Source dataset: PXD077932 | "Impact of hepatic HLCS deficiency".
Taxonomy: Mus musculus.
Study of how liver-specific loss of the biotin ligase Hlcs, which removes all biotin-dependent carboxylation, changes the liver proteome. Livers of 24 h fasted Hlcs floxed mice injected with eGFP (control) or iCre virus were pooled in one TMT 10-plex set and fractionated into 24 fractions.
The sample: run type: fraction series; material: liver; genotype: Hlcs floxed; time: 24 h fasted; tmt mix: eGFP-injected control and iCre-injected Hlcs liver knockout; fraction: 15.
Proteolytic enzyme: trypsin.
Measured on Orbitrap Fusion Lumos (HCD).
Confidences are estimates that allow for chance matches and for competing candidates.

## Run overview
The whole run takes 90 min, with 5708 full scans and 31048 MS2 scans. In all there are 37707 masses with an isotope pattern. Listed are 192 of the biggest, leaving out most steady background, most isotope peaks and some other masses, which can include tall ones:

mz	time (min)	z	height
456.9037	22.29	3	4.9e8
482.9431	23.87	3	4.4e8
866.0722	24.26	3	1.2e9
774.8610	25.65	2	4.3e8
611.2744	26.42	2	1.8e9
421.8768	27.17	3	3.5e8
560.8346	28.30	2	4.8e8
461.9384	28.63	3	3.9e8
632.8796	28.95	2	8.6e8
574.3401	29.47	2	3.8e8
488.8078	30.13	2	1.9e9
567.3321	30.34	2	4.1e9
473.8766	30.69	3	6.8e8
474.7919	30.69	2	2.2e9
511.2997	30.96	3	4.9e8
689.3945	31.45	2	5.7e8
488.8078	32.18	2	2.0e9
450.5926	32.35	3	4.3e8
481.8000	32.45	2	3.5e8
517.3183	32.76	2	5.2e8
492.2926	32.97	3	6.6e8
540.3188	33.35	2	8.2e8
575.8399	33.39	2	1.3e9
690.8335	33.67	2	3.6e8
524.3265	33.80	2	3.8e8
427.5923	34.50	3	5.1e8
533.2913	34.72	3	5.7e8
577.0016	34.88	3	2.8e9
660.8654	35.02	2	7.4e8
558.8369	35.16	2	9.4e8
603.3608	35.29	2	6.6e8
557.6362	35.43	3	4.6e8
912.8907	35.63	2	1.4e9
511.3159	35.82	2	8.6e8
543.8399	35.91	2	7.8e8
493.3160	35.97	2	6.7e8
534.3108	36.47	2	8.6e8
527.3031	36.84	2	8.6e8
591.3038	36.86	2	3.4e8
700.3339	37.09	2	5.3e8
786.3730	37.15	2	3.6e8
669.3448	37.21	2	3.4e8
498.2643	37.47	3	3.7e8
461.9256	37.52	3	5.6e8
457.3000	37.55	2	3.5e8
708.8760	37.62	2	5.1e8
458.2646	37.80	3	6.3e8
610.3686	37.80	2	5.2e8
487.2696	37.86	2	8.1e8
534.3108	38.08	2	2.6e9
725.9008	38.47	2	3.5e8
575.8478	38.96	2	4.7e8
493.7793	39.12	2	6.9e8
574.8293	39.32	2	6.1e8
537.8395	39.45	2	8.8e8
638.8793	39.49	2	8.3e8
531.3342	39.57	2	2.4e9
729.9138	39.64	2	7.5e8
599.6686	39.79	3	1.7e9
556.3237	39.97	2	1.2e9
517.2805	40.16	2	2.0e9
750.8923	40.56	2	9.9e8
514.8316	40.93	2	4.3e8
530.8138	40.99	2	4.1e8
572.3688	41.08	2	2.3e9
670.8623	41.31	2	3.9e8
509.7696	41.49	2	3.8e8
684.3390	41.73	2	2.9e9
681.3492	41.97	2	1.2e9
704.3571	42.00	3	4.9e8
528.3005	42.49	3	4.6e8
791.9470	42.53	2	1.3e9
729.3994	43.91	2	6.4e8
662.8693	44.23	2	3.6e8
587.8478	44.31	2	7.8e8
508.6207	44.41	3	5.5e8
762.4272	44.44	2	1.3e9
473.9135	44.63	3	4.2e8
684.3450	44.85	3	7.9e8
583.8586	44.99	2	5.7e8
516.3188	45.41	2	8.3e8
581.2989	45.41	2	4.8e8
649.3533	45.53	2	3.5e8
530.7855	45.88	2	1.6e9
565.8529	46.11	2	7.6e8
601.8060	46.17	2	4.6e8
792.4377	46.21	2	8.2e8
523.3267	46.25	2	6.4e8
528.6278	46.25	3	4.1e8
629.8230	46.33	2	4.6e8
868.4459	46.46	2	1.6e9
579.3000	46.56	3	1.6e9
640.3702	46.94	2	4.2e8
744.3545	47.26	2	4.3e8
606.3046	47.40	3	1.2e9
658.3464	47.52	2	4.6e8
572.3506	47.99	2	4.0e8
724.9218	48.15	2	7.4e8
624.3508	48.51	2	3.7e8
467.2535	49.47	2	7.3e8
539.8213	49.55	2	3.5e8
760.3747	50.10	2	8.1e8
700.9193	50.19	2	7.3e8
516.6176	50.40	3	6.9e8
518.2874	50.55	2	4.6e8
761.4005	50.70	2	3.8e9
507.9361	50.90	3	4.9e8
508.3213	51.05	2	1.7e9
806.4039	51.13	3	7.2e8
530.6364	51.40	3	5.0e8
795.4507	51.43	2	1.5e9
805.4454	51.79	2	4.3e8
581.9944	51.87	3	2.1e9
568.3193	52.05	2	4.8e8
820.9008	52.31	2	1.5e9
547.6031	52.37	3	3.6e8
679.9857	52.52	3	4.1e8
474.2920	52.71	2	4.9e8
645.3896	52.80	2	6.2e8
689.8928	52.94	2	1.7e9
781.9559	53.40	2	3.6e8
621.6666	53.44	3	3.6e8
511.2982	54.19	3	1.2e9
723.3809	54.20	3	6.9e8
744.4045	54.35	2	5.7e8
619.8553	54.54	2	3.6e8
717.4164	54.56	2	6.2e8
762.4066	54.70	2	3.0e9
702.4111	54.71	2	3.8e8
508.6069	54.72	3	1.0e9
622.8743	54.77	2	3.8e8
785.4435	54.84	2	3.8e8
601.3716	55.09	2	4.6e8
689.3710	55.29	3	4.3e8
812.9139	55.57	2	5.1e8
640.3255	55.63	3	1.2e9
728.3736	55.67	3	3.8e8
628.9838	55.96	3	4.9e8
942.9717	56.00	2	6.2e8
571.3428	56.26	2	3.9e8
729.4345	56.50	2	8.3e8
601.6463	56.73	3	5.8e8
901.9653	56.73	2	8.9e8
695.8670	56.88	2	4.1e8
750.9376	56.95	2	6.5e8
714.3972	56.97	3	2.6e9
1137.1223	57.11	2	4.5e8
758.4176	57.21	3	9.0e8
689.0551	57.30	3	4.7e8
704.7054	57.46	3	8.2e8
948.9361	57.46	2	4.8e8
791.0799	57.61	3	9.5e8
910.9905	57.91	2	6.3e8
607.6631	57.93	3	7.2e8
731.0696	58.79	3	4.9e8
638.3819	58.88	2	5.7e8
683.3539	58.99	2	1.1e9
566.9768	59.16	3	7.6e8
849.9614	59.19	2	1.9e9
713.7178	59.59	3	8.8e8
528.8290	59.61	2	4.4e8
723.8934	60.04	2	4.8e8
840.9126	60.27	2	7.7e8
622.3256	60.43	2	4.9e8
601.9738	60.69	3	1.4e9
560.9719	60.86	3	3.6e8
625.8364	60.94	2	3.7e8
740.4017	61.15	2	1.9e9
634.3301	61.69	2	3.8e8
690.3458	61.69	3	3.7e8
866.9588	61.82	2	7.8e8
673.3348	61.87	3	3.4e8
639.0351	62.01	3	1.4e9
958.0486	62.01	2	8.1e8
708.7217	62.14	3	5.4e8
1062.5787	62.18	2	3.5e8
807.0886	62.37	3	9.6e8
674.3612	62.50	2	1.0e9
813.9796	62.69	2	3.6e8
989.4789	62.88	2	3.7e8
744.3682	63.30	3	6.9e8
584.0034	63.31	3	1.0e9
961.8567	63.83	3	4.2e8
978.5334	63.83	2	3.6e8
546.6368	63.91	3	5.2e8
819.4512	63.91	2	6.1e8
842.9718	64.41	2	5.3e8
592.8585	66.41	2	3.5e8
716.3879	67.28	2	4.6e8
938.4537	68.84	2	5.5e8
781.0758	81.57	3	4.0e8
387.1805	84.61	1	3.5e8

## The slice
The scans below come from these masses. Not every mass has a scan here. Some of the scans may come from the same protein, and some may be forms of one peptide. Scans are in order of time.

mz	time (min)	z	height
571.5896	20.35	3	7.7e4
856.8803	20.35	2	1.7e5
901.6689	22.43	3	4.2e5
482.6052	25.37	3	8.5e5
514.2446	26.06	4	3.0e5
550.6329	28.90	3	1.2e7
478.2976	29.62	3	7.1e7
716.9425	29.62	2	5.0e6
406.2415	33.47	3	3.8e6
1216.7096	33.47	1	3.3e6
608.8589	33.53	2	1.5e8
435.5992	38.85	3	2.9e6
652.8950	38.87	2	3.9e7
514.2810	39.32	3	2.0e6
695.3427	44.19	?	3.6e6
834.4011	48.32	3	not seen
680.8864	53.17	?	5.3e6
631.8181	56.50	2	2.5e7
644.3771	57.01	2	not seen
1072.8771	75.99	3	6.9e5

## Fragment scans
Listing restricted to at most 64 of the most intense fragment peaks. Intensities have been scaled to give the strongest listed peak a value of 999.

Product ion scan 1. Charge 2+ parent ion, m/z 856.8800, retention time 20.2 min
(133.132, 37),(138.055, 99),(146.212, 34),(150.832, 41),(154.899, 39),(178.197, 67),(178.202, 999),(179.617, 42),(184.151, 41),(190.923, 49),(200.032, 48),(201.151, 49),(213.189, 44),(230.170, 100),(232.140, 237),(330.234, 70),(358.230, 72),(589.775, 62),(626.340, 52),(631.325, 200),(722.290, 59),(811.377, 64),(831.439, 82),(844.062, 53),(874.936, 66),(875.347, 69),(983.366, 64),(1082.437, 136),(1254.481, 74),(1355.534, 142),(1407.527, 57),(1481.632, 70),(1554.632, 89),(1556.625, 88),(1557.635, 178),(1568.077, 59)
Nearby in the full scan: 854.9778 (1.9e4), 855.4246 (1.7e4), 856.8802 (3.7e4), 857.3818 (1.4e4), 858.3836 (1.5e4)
Peak assignments: y2+ at 232.140, y6+ at 722.290, y8+ at 983.366, y9+ at 1082.437, y11+ at 1254.481, y12+ at 1355.534, b1+ at 358.230, b4+ at 631.325, b6+ at 831.439, b11+ at 1481.632, a1+ at 330.234, intact tag at 230.170
ID: (+229.16)-QTGDVTC(+57.02)NC(+57.02)TDGR
How sure: high
Alternative assignments: none in contention
Protein: Prolow-density lipoprotein receptor-related protein 1 (Lrp1, Q91ZX7)

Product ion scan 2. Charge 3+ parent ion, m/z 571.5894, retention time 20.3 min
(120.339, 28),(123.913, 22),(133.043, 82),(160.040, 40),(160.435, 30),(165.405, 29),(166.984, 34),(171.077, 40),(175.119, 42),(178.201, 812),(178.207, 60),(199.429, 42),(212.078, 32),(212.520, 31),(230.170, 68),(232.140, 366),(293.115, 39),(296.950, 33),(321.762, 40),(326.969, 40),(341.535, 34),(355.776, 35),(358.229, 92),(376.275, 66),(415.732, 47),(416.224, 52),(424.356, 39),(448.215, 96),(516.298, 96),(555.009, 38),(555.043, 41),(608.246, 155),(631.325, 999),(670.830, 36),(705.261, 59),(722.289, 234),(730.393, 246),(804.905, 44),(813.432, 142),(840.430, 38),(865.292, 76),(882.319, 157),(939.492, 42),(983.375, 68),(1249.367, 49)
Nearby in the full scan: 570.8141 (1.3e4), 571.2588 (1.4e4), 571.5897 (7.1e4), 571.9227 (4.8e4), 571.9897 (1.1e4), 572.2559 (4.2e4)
Same neutral mass as scan 1, at another charge and at about the same time. Shared peaks include scan 1's b1+, b4+, y2+, y6+ and y8+.
Peak assignments: y1+ at 175.119, y2+ at 232.140, y4+ at 448.215, y5+ at 608.246, y6+ at 722.289, y7+ at 882.319, y8+ at 983.375, b1+ at 358.229, b3+ at 516.298, b4+ at 631.325, b5+ at 730.393, y6-NH3+ at 705.261, y7-NH3+ at 865.292, b6-H2O+ at 813.432, imm(C(cam)) at 133.043, intact tag at 230.170
ID: (+229.16)-QTGDVTC(+57.02)NC(+57.02)TDGR
How sure: high
Alternative assignments: none in contention
Protein: Prolow-density lipoprotein receptor-related protein 1 (Lrp1, Q91ZX7)

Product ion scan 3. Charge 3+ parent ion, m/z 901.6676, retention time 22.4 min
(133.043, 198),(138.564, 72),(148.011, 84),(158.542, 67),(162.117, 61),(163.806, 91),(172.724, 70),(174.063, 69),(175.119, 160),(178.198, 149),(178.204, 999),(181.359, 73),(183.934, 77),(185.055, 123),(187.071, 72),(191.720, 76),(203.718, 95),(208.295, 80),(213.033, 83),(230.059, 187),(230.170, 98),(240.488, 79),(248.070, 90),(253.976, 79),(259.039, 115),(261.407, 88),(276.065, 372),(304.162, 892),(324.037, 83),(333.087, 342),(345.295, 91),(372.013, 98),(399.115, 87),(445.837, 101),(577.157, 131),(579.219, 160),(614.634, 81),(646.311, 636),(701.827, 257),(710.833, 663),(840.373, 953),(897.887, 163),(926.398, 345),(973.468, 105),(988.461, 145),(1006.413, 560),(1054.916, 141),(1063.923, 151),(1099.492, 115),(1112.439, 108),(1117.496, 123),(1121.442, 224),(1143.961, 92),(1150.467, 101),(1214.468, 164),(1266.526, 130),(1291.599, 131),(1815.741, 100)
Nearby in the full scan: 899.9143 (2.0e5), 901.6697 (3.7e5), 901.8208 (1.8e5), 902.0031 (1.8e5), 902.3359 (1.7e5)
Peak assignments: y1+ at 175.119, y2+ at 304.162, y4+ at 579.219, y8++ at 646.311, y9++ at 710.833, y12++ at 840.373, y13++ at 897.887, y14++ at 926.398, y15++ at 1006.413, y16++ at 1063.923, y17++ at 1121.442, y19++ at 1214.468, b2+ at 276.065, b3+ at 333.087, b5+ at 577.157, y9-H2O++ at 701.827, y16-H2O++ at 1054.916, y17-H2O++ at 1112.439, a1+ at 133.043, a2+ at 248.070, int GE at 187.071, int PK(+229.16)EEC(+57.02)D at 988.461, intact tag at 230.170
ID: C(+57.02)DGEDDC(+57.02)GDGSDEPK(+229.16)EEC(+57.02)DER
How sure: high
Alternative assignments: none in contention
Protein: Prolow-density lipoprotein receptor-related protein 1 (Lrp1, Q91ZX7)

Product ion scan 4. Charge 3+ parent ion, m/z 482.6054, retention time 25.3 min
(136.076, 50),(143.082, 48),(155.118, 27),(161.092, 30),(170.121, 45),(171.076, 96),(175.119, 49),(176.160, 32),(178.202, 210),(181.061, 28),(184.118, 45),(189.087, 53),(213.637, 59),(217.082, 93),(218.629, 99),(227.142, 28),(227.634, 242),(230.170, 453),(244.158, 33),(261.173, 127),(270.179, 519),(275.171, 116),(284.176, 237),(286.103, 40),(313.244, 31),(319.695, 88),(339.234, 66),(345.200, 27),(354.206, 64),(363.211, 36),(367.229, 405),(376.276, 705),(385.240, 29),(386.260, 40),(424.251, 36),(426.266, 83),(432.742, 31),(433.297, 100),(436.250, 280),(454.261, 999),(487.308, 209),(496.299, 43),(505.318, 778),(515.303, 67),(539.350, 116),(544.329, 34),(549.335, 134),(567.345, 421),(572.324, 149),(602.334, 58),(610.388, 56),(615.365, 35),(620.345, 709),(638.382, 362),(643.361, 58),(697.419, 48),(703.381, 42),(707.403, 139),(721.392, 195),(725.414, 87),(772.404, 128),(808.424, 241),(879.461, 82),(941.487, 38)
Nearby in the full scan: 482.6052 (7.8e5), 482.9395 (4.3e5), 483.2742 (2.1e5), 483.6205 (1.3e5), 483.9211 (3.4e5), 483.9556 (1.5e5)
Peak assignments: y1+ at 376.276, y2+ at 505.318, y3+ at 620.345, y4+ at 721.392, y5+ at 808.424, y6+ at 879.461, b1+ at 367.229, b1++ at 184.118, b2+ at 454.261, b2++ at 227.634, b3+ at 567.345, b3++ at 284.176, b4+ at 638.382, b4++ at 319.695, b5+ at 725.414, b5++ at 363.211, b7+ at 941.487, y2-H2O+ at 487.308, y2-H2O++ at 244.158, y3-H2O+ at 602.334, y4-H2O+ at 703.381, b2-H2O+ at 436.250, b2-H2O++ at 218.629, b3-H2O+ at 549.335, b3-H2O++ at 275.171, b5-H2O+ at 707.403, b5-H2O++ at 354.206, a1+ at 339.234, a2+ at 426.266, a3+ at 539.350, a4+ at 610.388, a5+ at 697.419, int ST-CO at 161.092, int ST-H2O at 171.076, int ST at 189.087, int TD at 217.082, intact tag at 230.170
ID: (+229.16)-HSLASTDEK(+229.16)
How sure: high
Alternative assignments: none in contention
Protein: Prolow-density lipoprotein receptor-related protein 1 (Lrp1, Q91ZX7)

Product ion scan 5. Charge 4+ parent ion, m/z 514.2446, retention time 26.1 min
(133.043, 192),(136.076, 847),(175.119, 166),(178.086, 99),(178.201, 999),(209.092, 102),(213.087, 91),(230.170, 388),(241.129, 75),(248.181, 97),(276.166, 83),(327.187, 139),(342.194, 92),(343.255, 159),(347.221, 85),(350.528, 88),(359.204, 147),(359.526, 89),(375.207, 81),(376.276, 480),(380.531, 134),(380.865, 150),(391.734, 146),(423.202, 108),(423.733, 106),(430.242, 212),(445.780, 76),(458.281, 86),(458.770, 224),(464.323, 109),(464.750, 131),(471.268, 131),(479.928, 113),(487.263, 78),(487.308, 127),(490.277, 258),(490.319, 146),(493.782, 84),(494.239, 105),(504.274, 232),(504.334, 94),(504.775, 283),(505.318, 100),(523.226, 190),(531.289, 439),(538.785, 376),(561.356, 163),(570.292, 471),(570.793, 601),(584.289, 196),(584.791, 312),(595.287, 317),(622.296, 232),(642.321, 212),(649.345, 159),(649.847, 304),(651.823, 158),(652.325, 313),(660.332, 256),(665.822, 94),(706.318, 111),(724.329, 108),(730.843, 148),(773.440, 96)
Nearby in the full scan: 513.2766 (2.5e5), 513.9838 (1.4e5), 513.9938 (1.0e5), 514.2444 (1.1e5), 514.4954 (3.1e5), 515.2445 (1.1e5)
Peak assignments: y1+ at 175.119, y2+ at 276.166, y3+ at 423.202, y4+ at 494.239, y5+ at 595.287, y6+ at 724.329, b1+ at 343.255, b4++ at 347.221, b7++ at 504.274, b8++ at 584.289, b9++ at 665.822, y3-CH4SO+ at 359.204, y4-CH4SO+ at 430.242, y5-CH4SO+ at 531.289, y6-CH4SO+ at 660.332, y6-H2O+ at 706.318, imm(C(cam)) at 133.043, imm(Y) at 136.076, intact tag at 230.170, b7++ isotope at 504.775
ID: (+229.16)-LHGRPGC(+57.02)C(+57.02)YETAM(+15.99)TR
How sure: high
Alternative assignments: none in contention
Protein: Peroxisomal carnitine O-octanoyltransferase (Crot, Q9DC50)

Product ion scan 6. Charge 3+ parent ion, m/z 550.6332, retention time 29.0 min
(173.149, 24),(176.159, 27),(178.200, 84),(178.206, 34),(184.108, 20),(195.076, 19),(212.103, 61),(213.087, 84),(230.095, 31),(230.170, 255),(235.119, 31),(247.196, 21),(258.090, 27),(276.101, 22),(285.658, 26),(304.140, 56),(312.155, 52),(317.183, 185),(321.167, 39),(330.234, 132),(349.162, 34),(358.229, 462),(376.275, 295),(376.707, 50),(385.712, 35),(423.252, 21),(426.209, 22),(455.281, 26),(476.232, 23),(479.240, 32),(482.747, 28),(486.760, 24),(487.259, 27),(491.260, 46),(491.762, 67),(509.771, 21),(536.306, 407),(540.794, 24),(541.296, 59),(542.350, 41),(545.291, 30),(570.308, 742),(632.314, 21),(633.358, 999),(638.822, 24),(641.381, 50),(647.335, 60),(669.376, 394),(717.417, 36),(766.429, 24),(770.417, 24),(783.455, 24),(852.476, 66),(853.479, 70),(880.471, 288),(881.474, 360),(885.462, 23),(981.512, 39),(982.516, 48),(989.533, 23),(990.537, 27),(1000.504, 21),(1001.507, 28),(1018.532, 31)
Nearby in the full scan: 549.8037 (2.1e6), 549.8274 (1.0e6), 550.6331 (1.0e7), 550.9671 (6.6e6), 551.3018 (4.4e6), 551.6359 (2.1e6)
Peak assignments: y1+ at 376.275, y2+ at 536.306, y3+ at 633.358, y3++ at 317.183, y4+ at 770.417, y4++ at 385.712, y6+ at 981.512, y6++ at 491.260, y7++ at 540.794, b1+ at 358.229, b2+ at 455.281, b3+ at 570.308, b4+ at 669.376, b5+ at 766.429, b6+ at 880.471, y6-NH3++ at 482.747, b7-NH3+ at 1000.504, a1+ at 330.234, a4+ at 641.381, a6+ at 852.476, int PN-CO at 184.108, int PN at 212.103, int PD at 213.087, int PC(+57.02)-CO at 230.095, int HP at 235.119, int PC(+57.02) at 258.090, int PDV at 312.155, int PNH at 349.162, intact tag at 230.170, a6+ isotope at 853.479
ID: (+229.16)-QPDVPNHPC(+57.02)K(+229.16)
How sure: high
Alternative assignments: none in contention
Protein: Prolow-density lipoprotein receptor-related protein 1 (Lrp1, Q91ZX7)

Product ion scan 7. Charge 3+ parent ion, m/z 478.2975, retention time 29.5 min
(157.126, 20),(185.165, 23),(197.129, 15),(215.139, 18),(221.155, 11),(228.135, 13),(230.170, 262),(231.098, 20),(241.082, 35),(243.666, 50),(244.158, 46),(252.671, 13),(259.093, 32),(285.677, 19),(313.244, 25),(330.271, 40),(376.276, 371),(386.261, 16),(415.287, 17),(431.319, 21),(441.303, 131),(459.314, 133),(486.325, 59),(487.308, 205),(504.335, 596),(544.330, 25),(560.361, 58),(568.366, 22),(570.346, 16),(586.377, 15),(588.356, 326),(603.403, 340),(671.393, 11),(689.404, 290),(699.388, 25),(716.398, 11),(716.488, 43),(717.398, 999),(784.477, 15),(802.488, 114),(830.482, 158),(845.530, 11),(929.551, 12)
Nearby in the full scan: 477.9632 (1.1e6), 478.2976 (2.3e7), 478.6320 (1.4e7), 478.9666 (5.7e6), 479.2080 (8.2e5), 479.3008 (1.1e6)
Peak assignments: y1+ at 376.276, y2+ at 504.335, y2++ at 252.671, y3+ at 603.403, y4+ at 716.488, y5+ at 845.530, b2+ at 459.314, b3+ at 588.356, b4+ at 717.398, b5+ at 830.482, b6+ at 929.551, y2-H2O+ at 486.325, y2-NH3+ at 487.308, y2-NH3++ at 244.158, y3-NH3+ at 586.377, b2-H2O+ at 441.303, b2-H2O++ at 221.155, b3-H2O+ at 570.346, b3-H2O++ at 285.677, b4-H2O+ at 699.388, a1+ at 330.271, a2+ at 431.319, a3+ at 560.361, a4+ at 689.404, a5+ at 802.488, int VQ at 228.135, int TE at 231.098, int EE-H2O at 241.082, int EE at 259.093, intact tag at 230.170
ID: K(+229.16)TEEIVQK(+229.16)
How sure: fairly high
Alternative assignments: none in contention
Protein: Peroxisomal carnitine O-octanoyltransferase (Crot, Q9DC50)

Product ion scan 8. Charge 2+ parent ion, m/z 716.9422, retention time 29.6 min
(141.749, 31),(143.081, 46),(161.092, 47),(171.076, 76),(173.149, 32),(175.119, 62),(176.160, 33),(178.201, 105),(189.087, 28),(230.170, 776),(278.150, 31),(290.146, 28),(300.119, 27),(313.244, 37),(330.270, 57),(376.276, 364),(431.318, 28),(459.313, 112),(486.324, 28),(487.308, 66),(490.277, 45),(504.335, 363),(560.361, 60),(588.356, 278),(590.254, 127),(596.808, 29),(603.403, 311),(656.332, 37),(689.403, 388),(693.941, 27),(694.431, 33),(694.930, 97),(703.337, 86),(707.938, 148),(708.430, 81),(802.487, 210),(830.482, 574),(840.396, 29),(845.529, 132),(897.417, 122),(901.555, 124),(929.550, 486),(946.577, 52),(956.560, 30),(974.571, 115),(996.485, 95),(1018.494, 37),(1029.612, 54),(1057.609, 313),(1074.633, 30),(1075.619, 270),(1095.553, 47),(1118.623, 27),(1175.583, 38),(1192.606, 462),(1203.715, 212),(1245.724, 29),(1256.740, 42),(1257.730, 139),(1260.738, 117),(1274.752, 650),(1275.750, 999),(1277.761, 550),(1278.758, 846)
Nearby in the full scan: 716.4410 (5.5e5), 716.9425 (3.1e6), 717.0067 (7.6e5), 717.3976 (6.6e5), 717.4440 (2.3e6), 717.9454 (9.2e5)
The same neutral mass as scan 7, in a different charge state and at about the same time. Shared peaks include that scan's b2+, b3+, b5+, b6+, y1+, y2+, y3+ and y5+.
Peak assignments: y1+ at 376.276, y2+ at 504.335, y3+ at 603.403, y5+ at 845.529, y6+ at 974.571, y7+ at 1075.619, b2+ at 459.313, b3+ at 588.356, b5+ at 830.482, b6+ at 929.550, b7+ at 1057.609, y2-H2O+ at 486.324, y2-NH3+ at 487.308, y6-H2O+ at 956.560, a1+ at 330.270, a2+ at 431.318, a3+ at 560.361, a5+ at 802.487, a6+ at 901.555, a7+ at 1029.612, precursor-H2O++ at 707.938, precursor-NH3++ at 708.430, intact tag at 230.170
ID: K(+229.16)TEEIVQK(+229.16)
How sure: medium
Alternative assignments: (+229.16)-KTEEIVQK(+229.16) [very low]
The doubt is over which residue is modified.
Protein: Peroxisomal carnitine O-octanoyltransferase (Crot, Q9DC50)

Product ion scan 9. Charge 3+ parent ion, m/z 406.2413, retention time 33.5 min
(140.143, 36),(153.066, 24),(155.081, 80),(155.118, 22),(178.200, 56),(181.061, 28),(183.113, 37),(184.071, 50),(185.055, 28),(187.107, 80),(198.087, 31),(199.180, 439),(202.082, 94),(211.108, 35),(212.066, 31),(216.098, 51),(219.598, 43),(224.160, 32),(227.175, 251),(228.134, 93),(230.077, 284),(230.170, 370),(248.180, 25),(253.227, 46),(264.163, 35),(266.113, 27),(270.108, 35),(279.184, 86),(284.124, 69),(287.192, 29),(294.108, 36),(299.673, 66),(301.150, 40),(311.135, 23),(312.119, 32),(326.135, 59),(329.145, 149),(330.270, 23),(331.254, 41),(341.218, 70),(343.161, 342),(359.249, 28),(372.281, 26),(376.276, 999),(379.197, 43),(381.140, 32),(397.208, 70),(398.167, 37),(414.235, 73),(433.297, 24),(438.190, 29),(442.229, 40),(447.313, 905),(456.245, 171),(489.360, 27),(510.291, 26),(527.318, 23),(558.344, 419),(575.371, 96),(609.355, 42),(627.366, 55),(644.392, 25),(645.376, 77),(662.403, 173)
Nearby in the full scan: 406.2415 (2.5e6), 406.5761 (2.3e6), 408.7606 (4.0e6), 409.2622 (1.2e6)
Peak assignments: y1+ at 376.276, y2+ at 447.313, y2++ at 224.160, y3+ at 575.371, y4+ at 662.403, b2+ at 227.175, b3+ at 341.218, b4+ at 456.245, y1-NH3+ at 359.249, y3-NH3+ at 558.344, y4-H2O+ at 644.392, y4-NH3+ at 645.376, a2+ at 199.180, int VS at 187.107, int SQ-H2O at 198.087, int ND-CO at 202.082, int SQ at 216.098, int LN at 228.134, int ND at 230.077, int NDV at 329.145, int LND at 343.161, int LNDV at 442.229, intact tag at 230.170
ID: ILNDVSQAK(+229.16)
How sure: high
Alternative assignments: none in contention
Protein: Peroxisomal carnitine O-octanoyltransferase (Crot, Q9DC50)

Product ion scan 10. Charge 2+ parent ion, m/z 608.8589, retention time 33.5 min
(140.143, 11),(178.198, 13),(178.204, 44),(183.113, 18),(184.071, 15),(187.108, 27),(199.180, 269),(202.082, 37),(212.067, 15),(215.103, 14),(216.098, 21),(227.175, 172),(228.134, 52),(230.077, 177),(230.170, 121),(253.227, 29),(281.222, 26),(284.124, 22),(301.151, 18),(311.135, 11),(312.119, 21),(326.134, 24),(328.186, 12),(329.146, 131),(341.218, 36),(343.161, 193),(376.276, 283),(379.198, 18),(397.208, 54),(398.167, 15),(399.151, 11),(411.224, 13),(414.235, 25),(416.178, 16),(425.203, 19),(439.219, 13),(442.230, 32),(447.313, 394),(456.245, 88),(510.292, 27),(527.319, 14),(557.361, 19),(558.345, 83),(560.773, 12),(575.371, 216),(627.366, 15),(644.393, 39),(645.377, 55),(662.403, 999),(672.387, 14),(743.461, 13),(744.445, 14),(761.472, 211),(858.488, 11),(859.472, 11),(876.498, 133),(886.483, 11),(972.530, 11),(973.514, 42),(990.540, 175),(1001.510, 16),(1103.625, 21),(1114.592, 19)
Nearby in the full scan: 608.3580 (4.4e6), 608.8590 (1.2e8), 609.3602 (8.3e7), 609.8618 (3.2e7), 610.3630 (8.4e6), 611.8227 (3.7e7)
The same neutral mass as scan 9, at another charge and at about the same time. The peaks in common include that scan's b2+, b3+, b4+, y1+, y2+, y3+ and y4+.
Peak assignments: y1+ at 376.276, y2+ at 447.313, y3+ at 575.371, y4+ at 662.403, y5+ at 761.472, y6+ at 876.498, y7+ at 990.540, y8+ at 1103.625, b2+ at 227.175, b3+ at 341.218, b4+ at 456.245, y3-H2O+ at 557.361, y3-NH3+ at 558.345, y4-H2O+ at 644.393, y4-NH3+ at 645.377, y5-H2O+ at 743.461, y5-NH3+ at 744.445, y6-H2O+ at 858.488, y6-NH3+ at 859.472, y7-H2O+ at 972.530, y7-NH3+ at 973.514, b4-NH3+ at 439.219, a2+ at 199.180, int VS at 187.108, int ND-CO at 202.082, int DV at 215.103, int SQ at 216.098, int LN at 228.134, int ND at 230.077, int NDV at 329.146, int LND at 343.161, int NDVS at 416.178, int LNDV at 442.230, intact tag at 230.170
ID: ILNDVSQAK(+229.16)
How sure: high
Alternative assignments: none in contention
Protein: Peroxisomal carnitine O-octanoyltransferase (Crot, Q9DC50)

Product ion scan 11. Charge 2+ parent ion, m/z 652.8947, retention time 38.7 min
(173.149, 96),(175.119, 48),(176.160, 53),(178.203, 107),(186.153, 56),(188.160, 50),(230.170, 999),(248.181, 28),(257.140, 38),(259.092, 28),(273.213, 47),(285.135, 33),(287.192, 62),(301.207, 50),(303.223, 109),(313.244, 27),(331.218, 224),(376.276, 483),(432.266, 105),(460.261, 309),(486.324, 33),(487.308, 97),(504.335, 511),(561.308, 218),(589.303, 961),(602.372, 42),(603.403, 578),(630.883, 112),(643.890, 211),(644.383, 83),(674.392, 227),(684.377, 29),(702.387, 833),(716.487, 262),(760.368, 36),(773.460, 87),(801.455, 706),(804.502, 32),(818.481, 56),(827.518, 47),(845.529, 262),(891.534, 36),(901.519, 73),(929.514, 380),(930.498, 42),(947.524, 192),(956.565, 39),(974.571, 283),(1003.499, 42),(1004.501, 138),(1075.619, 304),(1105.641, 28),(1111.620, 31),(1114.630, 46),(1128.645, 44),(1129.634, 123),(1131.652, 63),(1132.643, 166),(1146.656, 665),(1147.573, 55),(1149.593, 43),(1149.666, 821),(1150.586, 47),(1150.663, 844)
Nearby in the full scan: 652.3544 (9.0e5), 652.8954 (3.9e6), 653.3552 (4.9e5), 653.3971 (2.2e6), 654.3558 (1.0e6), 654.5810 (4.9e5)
Relative to scan 7, this peptide measures about 128.10 Da lighter. Recurring here: that scan's y1+, y2+, y3+, y4+ and y5+. Moved by the same mass: scan 7's b2+ to 331.218 (b1+ here), b3+ to 460.261 (b2+ here), b4+ to 589.303 (b3+ here), b5+ to 702.387 (b4+ here), b6+ to 801.455 (b5+ here).
Peak assignments: y1+ at 376.276, y2+ at 504.335, y3+ at 603.403, y4+ at 716.487, y5+ at 845.529, y6+ at 974.571, b1+ at 331.218, b2+ at 460.261, b3+ at 589.303, b4+ at 702.387, b5+ at 801.455, b6+ at 929.514, y2-H2O+ at 486.324, y2-NH3+ at 487.308, y5-H2O+ at 827.518, y6-H2O+ at 956.565, b4-H2O+ at 684.377, a1+ at 303.223, a2+ at 432.266, a3+ at 561.308, a4+ at 674.392, a5+ at 773.460, a6+ at 901.519, precursor-H2O++ at 643.890, precursor-NH3++ at 644.383, int EE at 259.092, intact tag at 230.170
ID: (+229.16)-TEEIVQK(+229.16)
How sure: high
Alternative assignments: none in contention
Protein: Peroxisomal carnitine O-octanoyltransferase (Crot, Q9DC50)

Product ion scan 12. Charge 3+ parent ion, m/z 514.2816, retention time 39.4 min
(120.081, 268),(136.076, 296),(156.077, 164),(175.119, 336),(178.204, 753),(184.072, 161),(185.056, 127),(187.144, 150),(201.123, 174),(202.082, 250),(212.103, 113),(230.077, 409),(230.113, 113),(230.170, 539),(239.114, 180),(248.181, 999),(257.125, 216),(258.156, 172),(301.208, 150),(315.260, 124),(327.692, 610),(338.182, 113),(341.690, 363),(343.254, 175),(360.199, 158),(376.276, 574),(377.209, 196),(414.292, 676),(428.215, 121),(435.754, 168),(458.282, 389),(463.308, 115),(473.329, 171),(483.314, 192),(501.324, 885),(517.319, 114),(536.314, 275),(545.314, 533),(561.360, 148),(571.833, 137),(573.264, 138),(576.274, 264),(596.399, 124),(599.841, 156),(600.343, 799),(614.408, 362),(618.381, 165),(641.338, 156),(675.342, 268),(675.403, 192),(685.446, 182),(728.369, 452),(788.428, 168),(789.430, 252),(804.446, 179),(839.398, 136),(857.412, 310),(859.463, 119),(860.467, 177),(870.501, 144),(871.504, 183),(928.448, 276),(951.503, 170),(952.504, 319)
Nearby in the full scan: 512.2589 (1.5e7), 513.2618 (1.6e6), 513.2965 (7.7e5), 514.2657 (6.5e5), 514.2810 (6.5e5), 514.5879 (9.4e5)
Peak assignments: y1+ at 175.119, y3+ at 360.199, y5+ at 576.274, y6+ at 675.342, y7+ at 788.428, y8+ at 859.463, b1+ at 343.254, b2+ at 458.282, b3+ at 545.314, b4++ at 341.690, b5++ at 377.209, a1+ at 315.260, a3+ at 517.319, intact tag at 230.170
ID: (+229.16)-LDSHALVSEGQR
How sure: high
Alternative assignments: none in contention
Protein: EGF domain-specific O-linked N-acetylglucosamine transferase (Eogt, Q8BYW9)

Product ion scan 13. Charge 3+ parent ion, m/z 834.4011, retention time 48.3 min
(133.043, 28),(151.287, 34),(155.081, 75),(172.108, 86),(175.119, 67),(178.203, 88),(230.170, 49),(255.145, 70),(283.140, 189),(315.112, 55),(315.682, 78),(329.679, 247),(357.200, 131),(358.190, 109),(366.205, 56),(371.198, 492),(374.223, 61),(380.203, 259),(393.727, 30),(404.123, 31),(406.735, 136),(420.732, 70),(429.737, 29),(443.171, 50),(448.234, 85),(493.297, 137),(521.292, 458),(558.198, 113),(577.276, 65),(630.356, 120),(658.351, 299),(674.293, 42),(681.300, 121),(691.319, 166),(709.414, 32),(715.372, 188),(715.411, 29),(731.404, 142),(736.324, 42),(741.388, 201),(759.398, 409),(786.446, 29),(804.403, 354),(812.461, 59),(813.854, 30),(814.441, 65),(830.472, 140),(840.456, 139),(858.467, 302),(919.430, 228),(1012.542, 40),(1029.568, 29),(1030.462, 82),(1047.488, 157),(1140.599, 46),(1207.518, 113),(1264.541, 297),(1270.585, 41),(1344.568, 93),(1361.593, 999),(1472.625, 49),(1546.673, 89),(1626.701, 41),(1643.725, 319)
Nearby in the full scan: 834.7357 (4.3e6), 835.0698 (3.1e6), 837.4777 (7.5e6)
Peak assignments: y1+ at 175.119, y3+ at 448.234, y4+ at 577.276, y5+ at 691.319, y6+ at 804.403, y7+ at 919.430, y8+ at 1047.488, y9+ at 1207.518, y10+ at 1264.541, y11+ at 1361.593, y11++ at 681.300, y13+ at 1546.673, y14+ at 1643.725, b2+ at 374.223, b3+ at 521.292, b4+ at 658.351, b4++ at 329.679, b5+ at 759.398, b5++ at 380.203, b6+ at 858.467, b6++ at 429.737, b8+ at 1012.542, b9+ at 1140.599, y5-NH3+ at 674.293, y8-NH3+ at 1030.462, y11-NH3+ at 1344.568, y12-NH3+ at 1472.625, y12-H2O++ at 736.324, y14-NH3+ at 1626.701, y14-NH3++ at 813.854, b5-H2O+ at 741.388, b5-H2O++ at 371.198, b6-H2O+ at 840.456, b6-H2O++ at 420.732, a3+ at 493.297, a4+ at 630.356, a5+ at 731.404, a6+ at 830.472, int PG at 155.081, int PGQ at 283.140, int PGC(+57.02) at 315.112, int C(+57.02)QD at 404.123, int QPGC(+57.02) at 443.171, int PGC(+57.02)QD at 558.198, imm(C(cam)) at 133.043, intact tag at 230.170
ID: (+229.16)-SGFHTVPGQPGC(+57.02)QDINEC(+57.02)LR
How sure: high
Alternative assignments: none in contention
Protein: Prolow-density lipoprotein receptor-related protein 1 (Lrp1, Q91ZX7)

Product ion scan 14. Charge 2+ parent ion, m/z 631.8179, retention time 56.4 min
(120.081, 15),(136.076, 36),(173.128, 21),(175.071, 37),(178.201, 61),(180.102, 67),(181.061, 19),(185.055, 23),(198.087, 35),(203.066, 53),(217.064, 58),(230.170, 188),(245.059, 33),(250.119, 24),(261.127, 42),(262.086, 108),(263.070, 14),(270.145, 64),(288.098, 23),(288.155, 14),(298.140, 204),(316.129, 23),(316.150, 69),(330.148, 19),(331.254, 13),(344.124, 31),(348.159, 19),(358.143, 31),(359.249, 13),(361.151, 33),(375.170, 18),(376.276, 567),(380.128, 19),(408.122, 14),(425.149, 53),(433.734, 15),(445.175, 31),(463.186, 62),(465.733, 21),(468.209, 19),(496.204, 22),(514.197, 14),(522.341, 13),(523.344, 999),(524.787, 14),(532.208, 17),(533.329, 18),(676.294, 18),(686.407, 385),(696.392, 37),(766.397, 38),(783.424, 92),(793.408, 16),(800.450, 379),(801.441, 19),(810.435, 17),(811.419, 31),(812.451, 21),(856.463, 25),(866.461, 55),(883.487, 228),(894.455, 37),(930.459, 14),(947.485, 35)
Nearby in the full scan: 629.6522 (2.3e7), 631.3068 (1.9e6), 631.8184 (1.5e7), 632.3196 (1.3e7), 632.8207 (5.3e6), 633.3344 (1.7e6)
Peak assignments: y1+ at 376.276, y2+ at 523.344, y3+ at 686.407, y4+ at 800.450, y5+ at 947.485, b2+ at 203.066, b3+ at 316.150, b4+ at 463.186, y1-NH3+ at 359.249, y4-NH3+ at 783.424, y5-CH4SO+ at 883.487, y5-NH3+ at 930.459, y5-NH3++ at 465.733, b2-H2O+ at 185.055, b3-H2O+ at 298.140, b4-H2O+ at 445.175, b6-CH4SO+ at 676.294, a2+ at 175.071, a3+ at 288.155, int IM(+15.99) at 261.127, int M(+15.99)N at 262.086, int SIM(+15.99)-H2O at 330.148, int SIM(+15.99) at 348.159, int IM(+15.99)N at 375.170, int M(+15.99)NY at 425.149, imm(F) at 120.081, imm(Y) at 136.076, intact tag at 230.170
ID: DSIM(+15.99)NYFK(+229.16)
How sure: high
Alternative assignments: none in contention
Protein: Peroxisomal carnitine O-octanoyltransferase (Crot, Q9DC50)

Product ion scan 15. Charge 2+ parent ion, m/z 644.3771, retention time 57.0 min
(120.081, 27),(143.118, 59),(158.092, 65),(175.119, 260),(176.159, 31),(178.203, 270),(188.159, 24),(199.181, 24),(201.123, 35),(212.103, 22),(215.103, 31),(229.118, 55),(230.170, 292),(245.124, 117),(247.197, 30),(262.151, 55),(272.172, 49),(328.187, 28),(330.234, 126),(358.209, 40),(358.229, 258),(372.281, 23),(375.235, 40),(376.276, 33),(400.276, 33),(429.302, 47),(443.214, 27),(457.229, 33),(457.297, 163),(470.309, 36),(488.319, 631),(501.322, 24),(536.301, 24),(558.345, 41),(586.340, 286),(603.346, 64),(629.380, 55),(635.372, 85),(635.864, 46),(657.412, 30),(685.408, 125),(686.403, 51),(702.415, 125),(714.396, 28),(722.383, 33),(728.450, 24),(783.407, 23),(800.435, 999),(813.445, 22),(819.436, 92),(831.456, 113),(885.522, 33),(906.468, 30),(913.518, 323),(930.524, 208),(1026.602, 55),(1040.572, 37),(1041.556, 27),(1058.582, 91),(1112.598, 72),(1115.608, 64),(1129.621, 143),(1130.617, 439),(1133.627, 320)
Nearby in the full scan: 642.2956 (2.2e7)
Peak assignments: y1+ at 175.119, y2+ at 262.151, y3+ at 375.235, y4+ at 488.319, y5+ at 603.346, y6+ at 702.415, y7+ at 831.456, y8+ at 930.524, b1+ at 358.229, b2+ at 457.297, b3+ at 586.340, b4+ at 685.408, b5+ at 800.435, b6+ at 913.518, b7+ at 1026.602, y1-NH3+ at 158.092, y2-NH3+ at 245.124, y3-NH3+ at 358.209, y4-H2O+ at 470.309, y7-H2O+ at 813.445, b5-NH3+ at 783.407, a1+ at 330.234, a2+ at 429.302, a3+ at 558.345, a4+ at 657.412, a6+ at 885.522, precursor-H2O++ at 635.372, precursor-NH3++ at 635.864, int LS at 201.123, int VD at 215.103, int VE at 229.118, int VEV at 328.187, int VEVD at 443.214, int EVDL at 457.229, intact tag at 230.170
ID: (+229.16)-QVEVDLLSR
How sure: high
Alternative assignments: none in contention
Protein: Ceramide synthase 2 (Cers2, Q924Z4)

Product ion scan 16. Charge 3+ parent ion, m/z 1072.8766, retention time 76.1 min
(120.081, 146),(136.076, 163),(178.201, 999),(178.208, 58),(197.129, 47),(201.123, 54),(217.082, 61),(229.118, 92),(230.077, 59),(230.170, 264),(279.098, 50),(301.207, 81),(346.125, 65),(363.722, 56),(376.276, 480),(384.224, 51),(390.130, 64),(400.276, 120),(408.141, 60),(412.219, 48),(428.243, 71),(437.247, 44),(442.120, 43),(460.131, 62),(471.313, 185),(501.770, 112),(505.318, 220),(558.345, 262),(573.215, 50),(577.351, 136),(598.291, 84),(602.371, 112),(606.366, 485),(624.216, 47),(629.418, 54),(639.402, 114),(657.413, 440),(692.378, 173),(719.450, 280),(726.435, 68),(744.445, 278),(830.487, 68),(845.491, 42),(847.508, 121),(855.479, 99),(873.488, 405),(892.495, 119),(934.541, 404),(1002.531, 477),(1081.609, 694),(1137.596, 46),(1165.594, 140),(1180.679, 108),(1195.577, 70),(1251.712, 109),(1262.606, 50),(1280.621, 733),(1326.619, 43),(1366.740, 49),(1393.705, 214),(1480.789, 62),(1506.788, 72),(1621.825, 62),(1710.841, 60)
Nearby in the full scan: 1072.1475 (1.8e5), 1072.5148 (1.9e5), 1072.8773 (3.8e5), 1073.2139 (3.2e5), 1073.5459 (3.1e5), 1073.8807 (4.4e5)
Peak assignments: y1+ at 376.276, y2+ at 505.318, y3+ at 606.366, y4+ at 719.450, y5+ at 847.508, y6+ at 934.541, y7+ at 1081.609, y8+ at 1180.679, y9+ at 1251.712, y10+ at 1366.740, y12+ at 1480.789, y14+ at 1710.841, b1+ at 301.207, b2+ at 400.276, b3+ at 471.313, b4+ at 558.345, b5+ at 657.413, b6+ at 744.445, b7+ at 873.488, b8+ at 1002.531, b9+ at 1165.594, b10+ at 1280.621, b11+ at 1393.705, b12+ at 1506.788, b13+ at 1621.825, y5-NH3+ at 830.487, b5-H2O+ at 639.402, b6-H2O+ at 726.435, b7-H2O+ at 855.479, b10-H2O+ at 1262.606, a5+ at 629.418, a7+ at 845.491, a9+ at 1137.596, int DL-CO at 201.123, int SE at 217.082, int DL at 229.118, int DGG at 230.077, int YD at 279.098, int SEE at 346.125, int EYD-H2O at 390.130, int EYD at 408.141, imm(F) at 120.081, imm(Y) at 136.076, intact tag at 230.170
ID: (+229.16)-AVASVSEEYDLLDDGGDAVFSQLTEK(+229.16)
How sure: high
Alternative assignments: none in contention
Protein: 3'-5' RNA helicase YTHDC2 (Ythdc2, B2RR83)

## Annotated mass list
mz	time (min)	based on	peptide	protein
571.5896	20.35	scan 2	(+229.16)-QTGDVTC(+57.02)NC(+57.02)TDGR	Lrp1
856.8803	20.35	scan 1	(+229.16)-QTGDVTC(+57.02)NC(+57.02)TDGR	Lrp1
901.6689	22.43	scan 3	C(+57.02)DGEDDC(+57.02)GDGSDEPK(+229.16)EEC(+57.02)DER	Lrp1
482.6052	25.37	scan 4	(+229.16)-HSLASTDEK(+229.16)	Lrp1
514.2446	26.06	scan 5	(+229.16)-LHGRPGC(+57.02)C(+57.02)YETAM(+15.99)TR	Crot
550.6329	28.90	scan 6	(+229.16)-QPDVPNHPC(+57.02)K(+229.16)	Lrp1
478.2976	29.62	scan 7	K(+229.16)TEEIVQK(+229.16)	Crot
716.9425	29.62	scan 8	K(+229.16)TEEIVQK(+229.16) (site uncertain)	Crot
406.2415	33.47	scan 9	ILNDVSQAK(+229.16)	Crot
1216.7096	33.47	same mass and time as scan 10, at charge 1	ILNDVSQAK(+229.16)	Crot
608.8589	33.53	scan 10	ILNDVSQAK(+229.16)	Crot
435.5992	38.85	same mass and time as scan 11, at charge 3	(+229.16)-TEEIVQK(+229.16)	Crot
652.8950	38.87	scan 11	(+229.16)-TEEIVQK(+229.16)	Crot
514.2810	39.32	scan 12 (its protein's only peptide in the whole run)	(+229.16)-LDSHALVSEGQR	Eogt (rests on one peptide)
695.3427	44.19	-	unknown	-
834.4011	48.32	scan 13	(+229.16)-SGFHTVPGQPGC(+57.02)QDINEC(+57.02)LR	Lrp1
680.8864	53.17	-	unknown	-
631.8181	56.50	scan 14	DSIM(+15.99)NYFK(+229.16)	Crot
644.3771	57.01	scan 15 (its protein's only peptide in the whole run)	(+229.16)-QVEVDLLSR	Cers2 (rests on one peptide)
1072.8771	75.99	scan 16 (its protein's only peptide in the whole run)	(+229.16)-AVASVSEEYDLLDDGGDAVFSQLTEK(+229.16)	Ythdc2 (rests on one peptide)

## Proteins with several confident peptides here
- Scans 1, 2, 3, 4, 6 and 13: 5 peptides of Prolow-density lipoprotein receptor-related protein 1 (Lrp1, Q91ZX7). These scans cover residues 3287-3296, 3515-3535, 3812-3831, 4358-4370 and 4520-4528 of its 4545 residues.
- Scans 5, 7, 8, 9, 10, 11 and 14: 5 peptides of Peroxisomal carnitine O-octanoyltransferase (Crot, Q9DC50). These scans cover residues 50-57, 174-181, 376-384 and 431-445 of its 612 residues.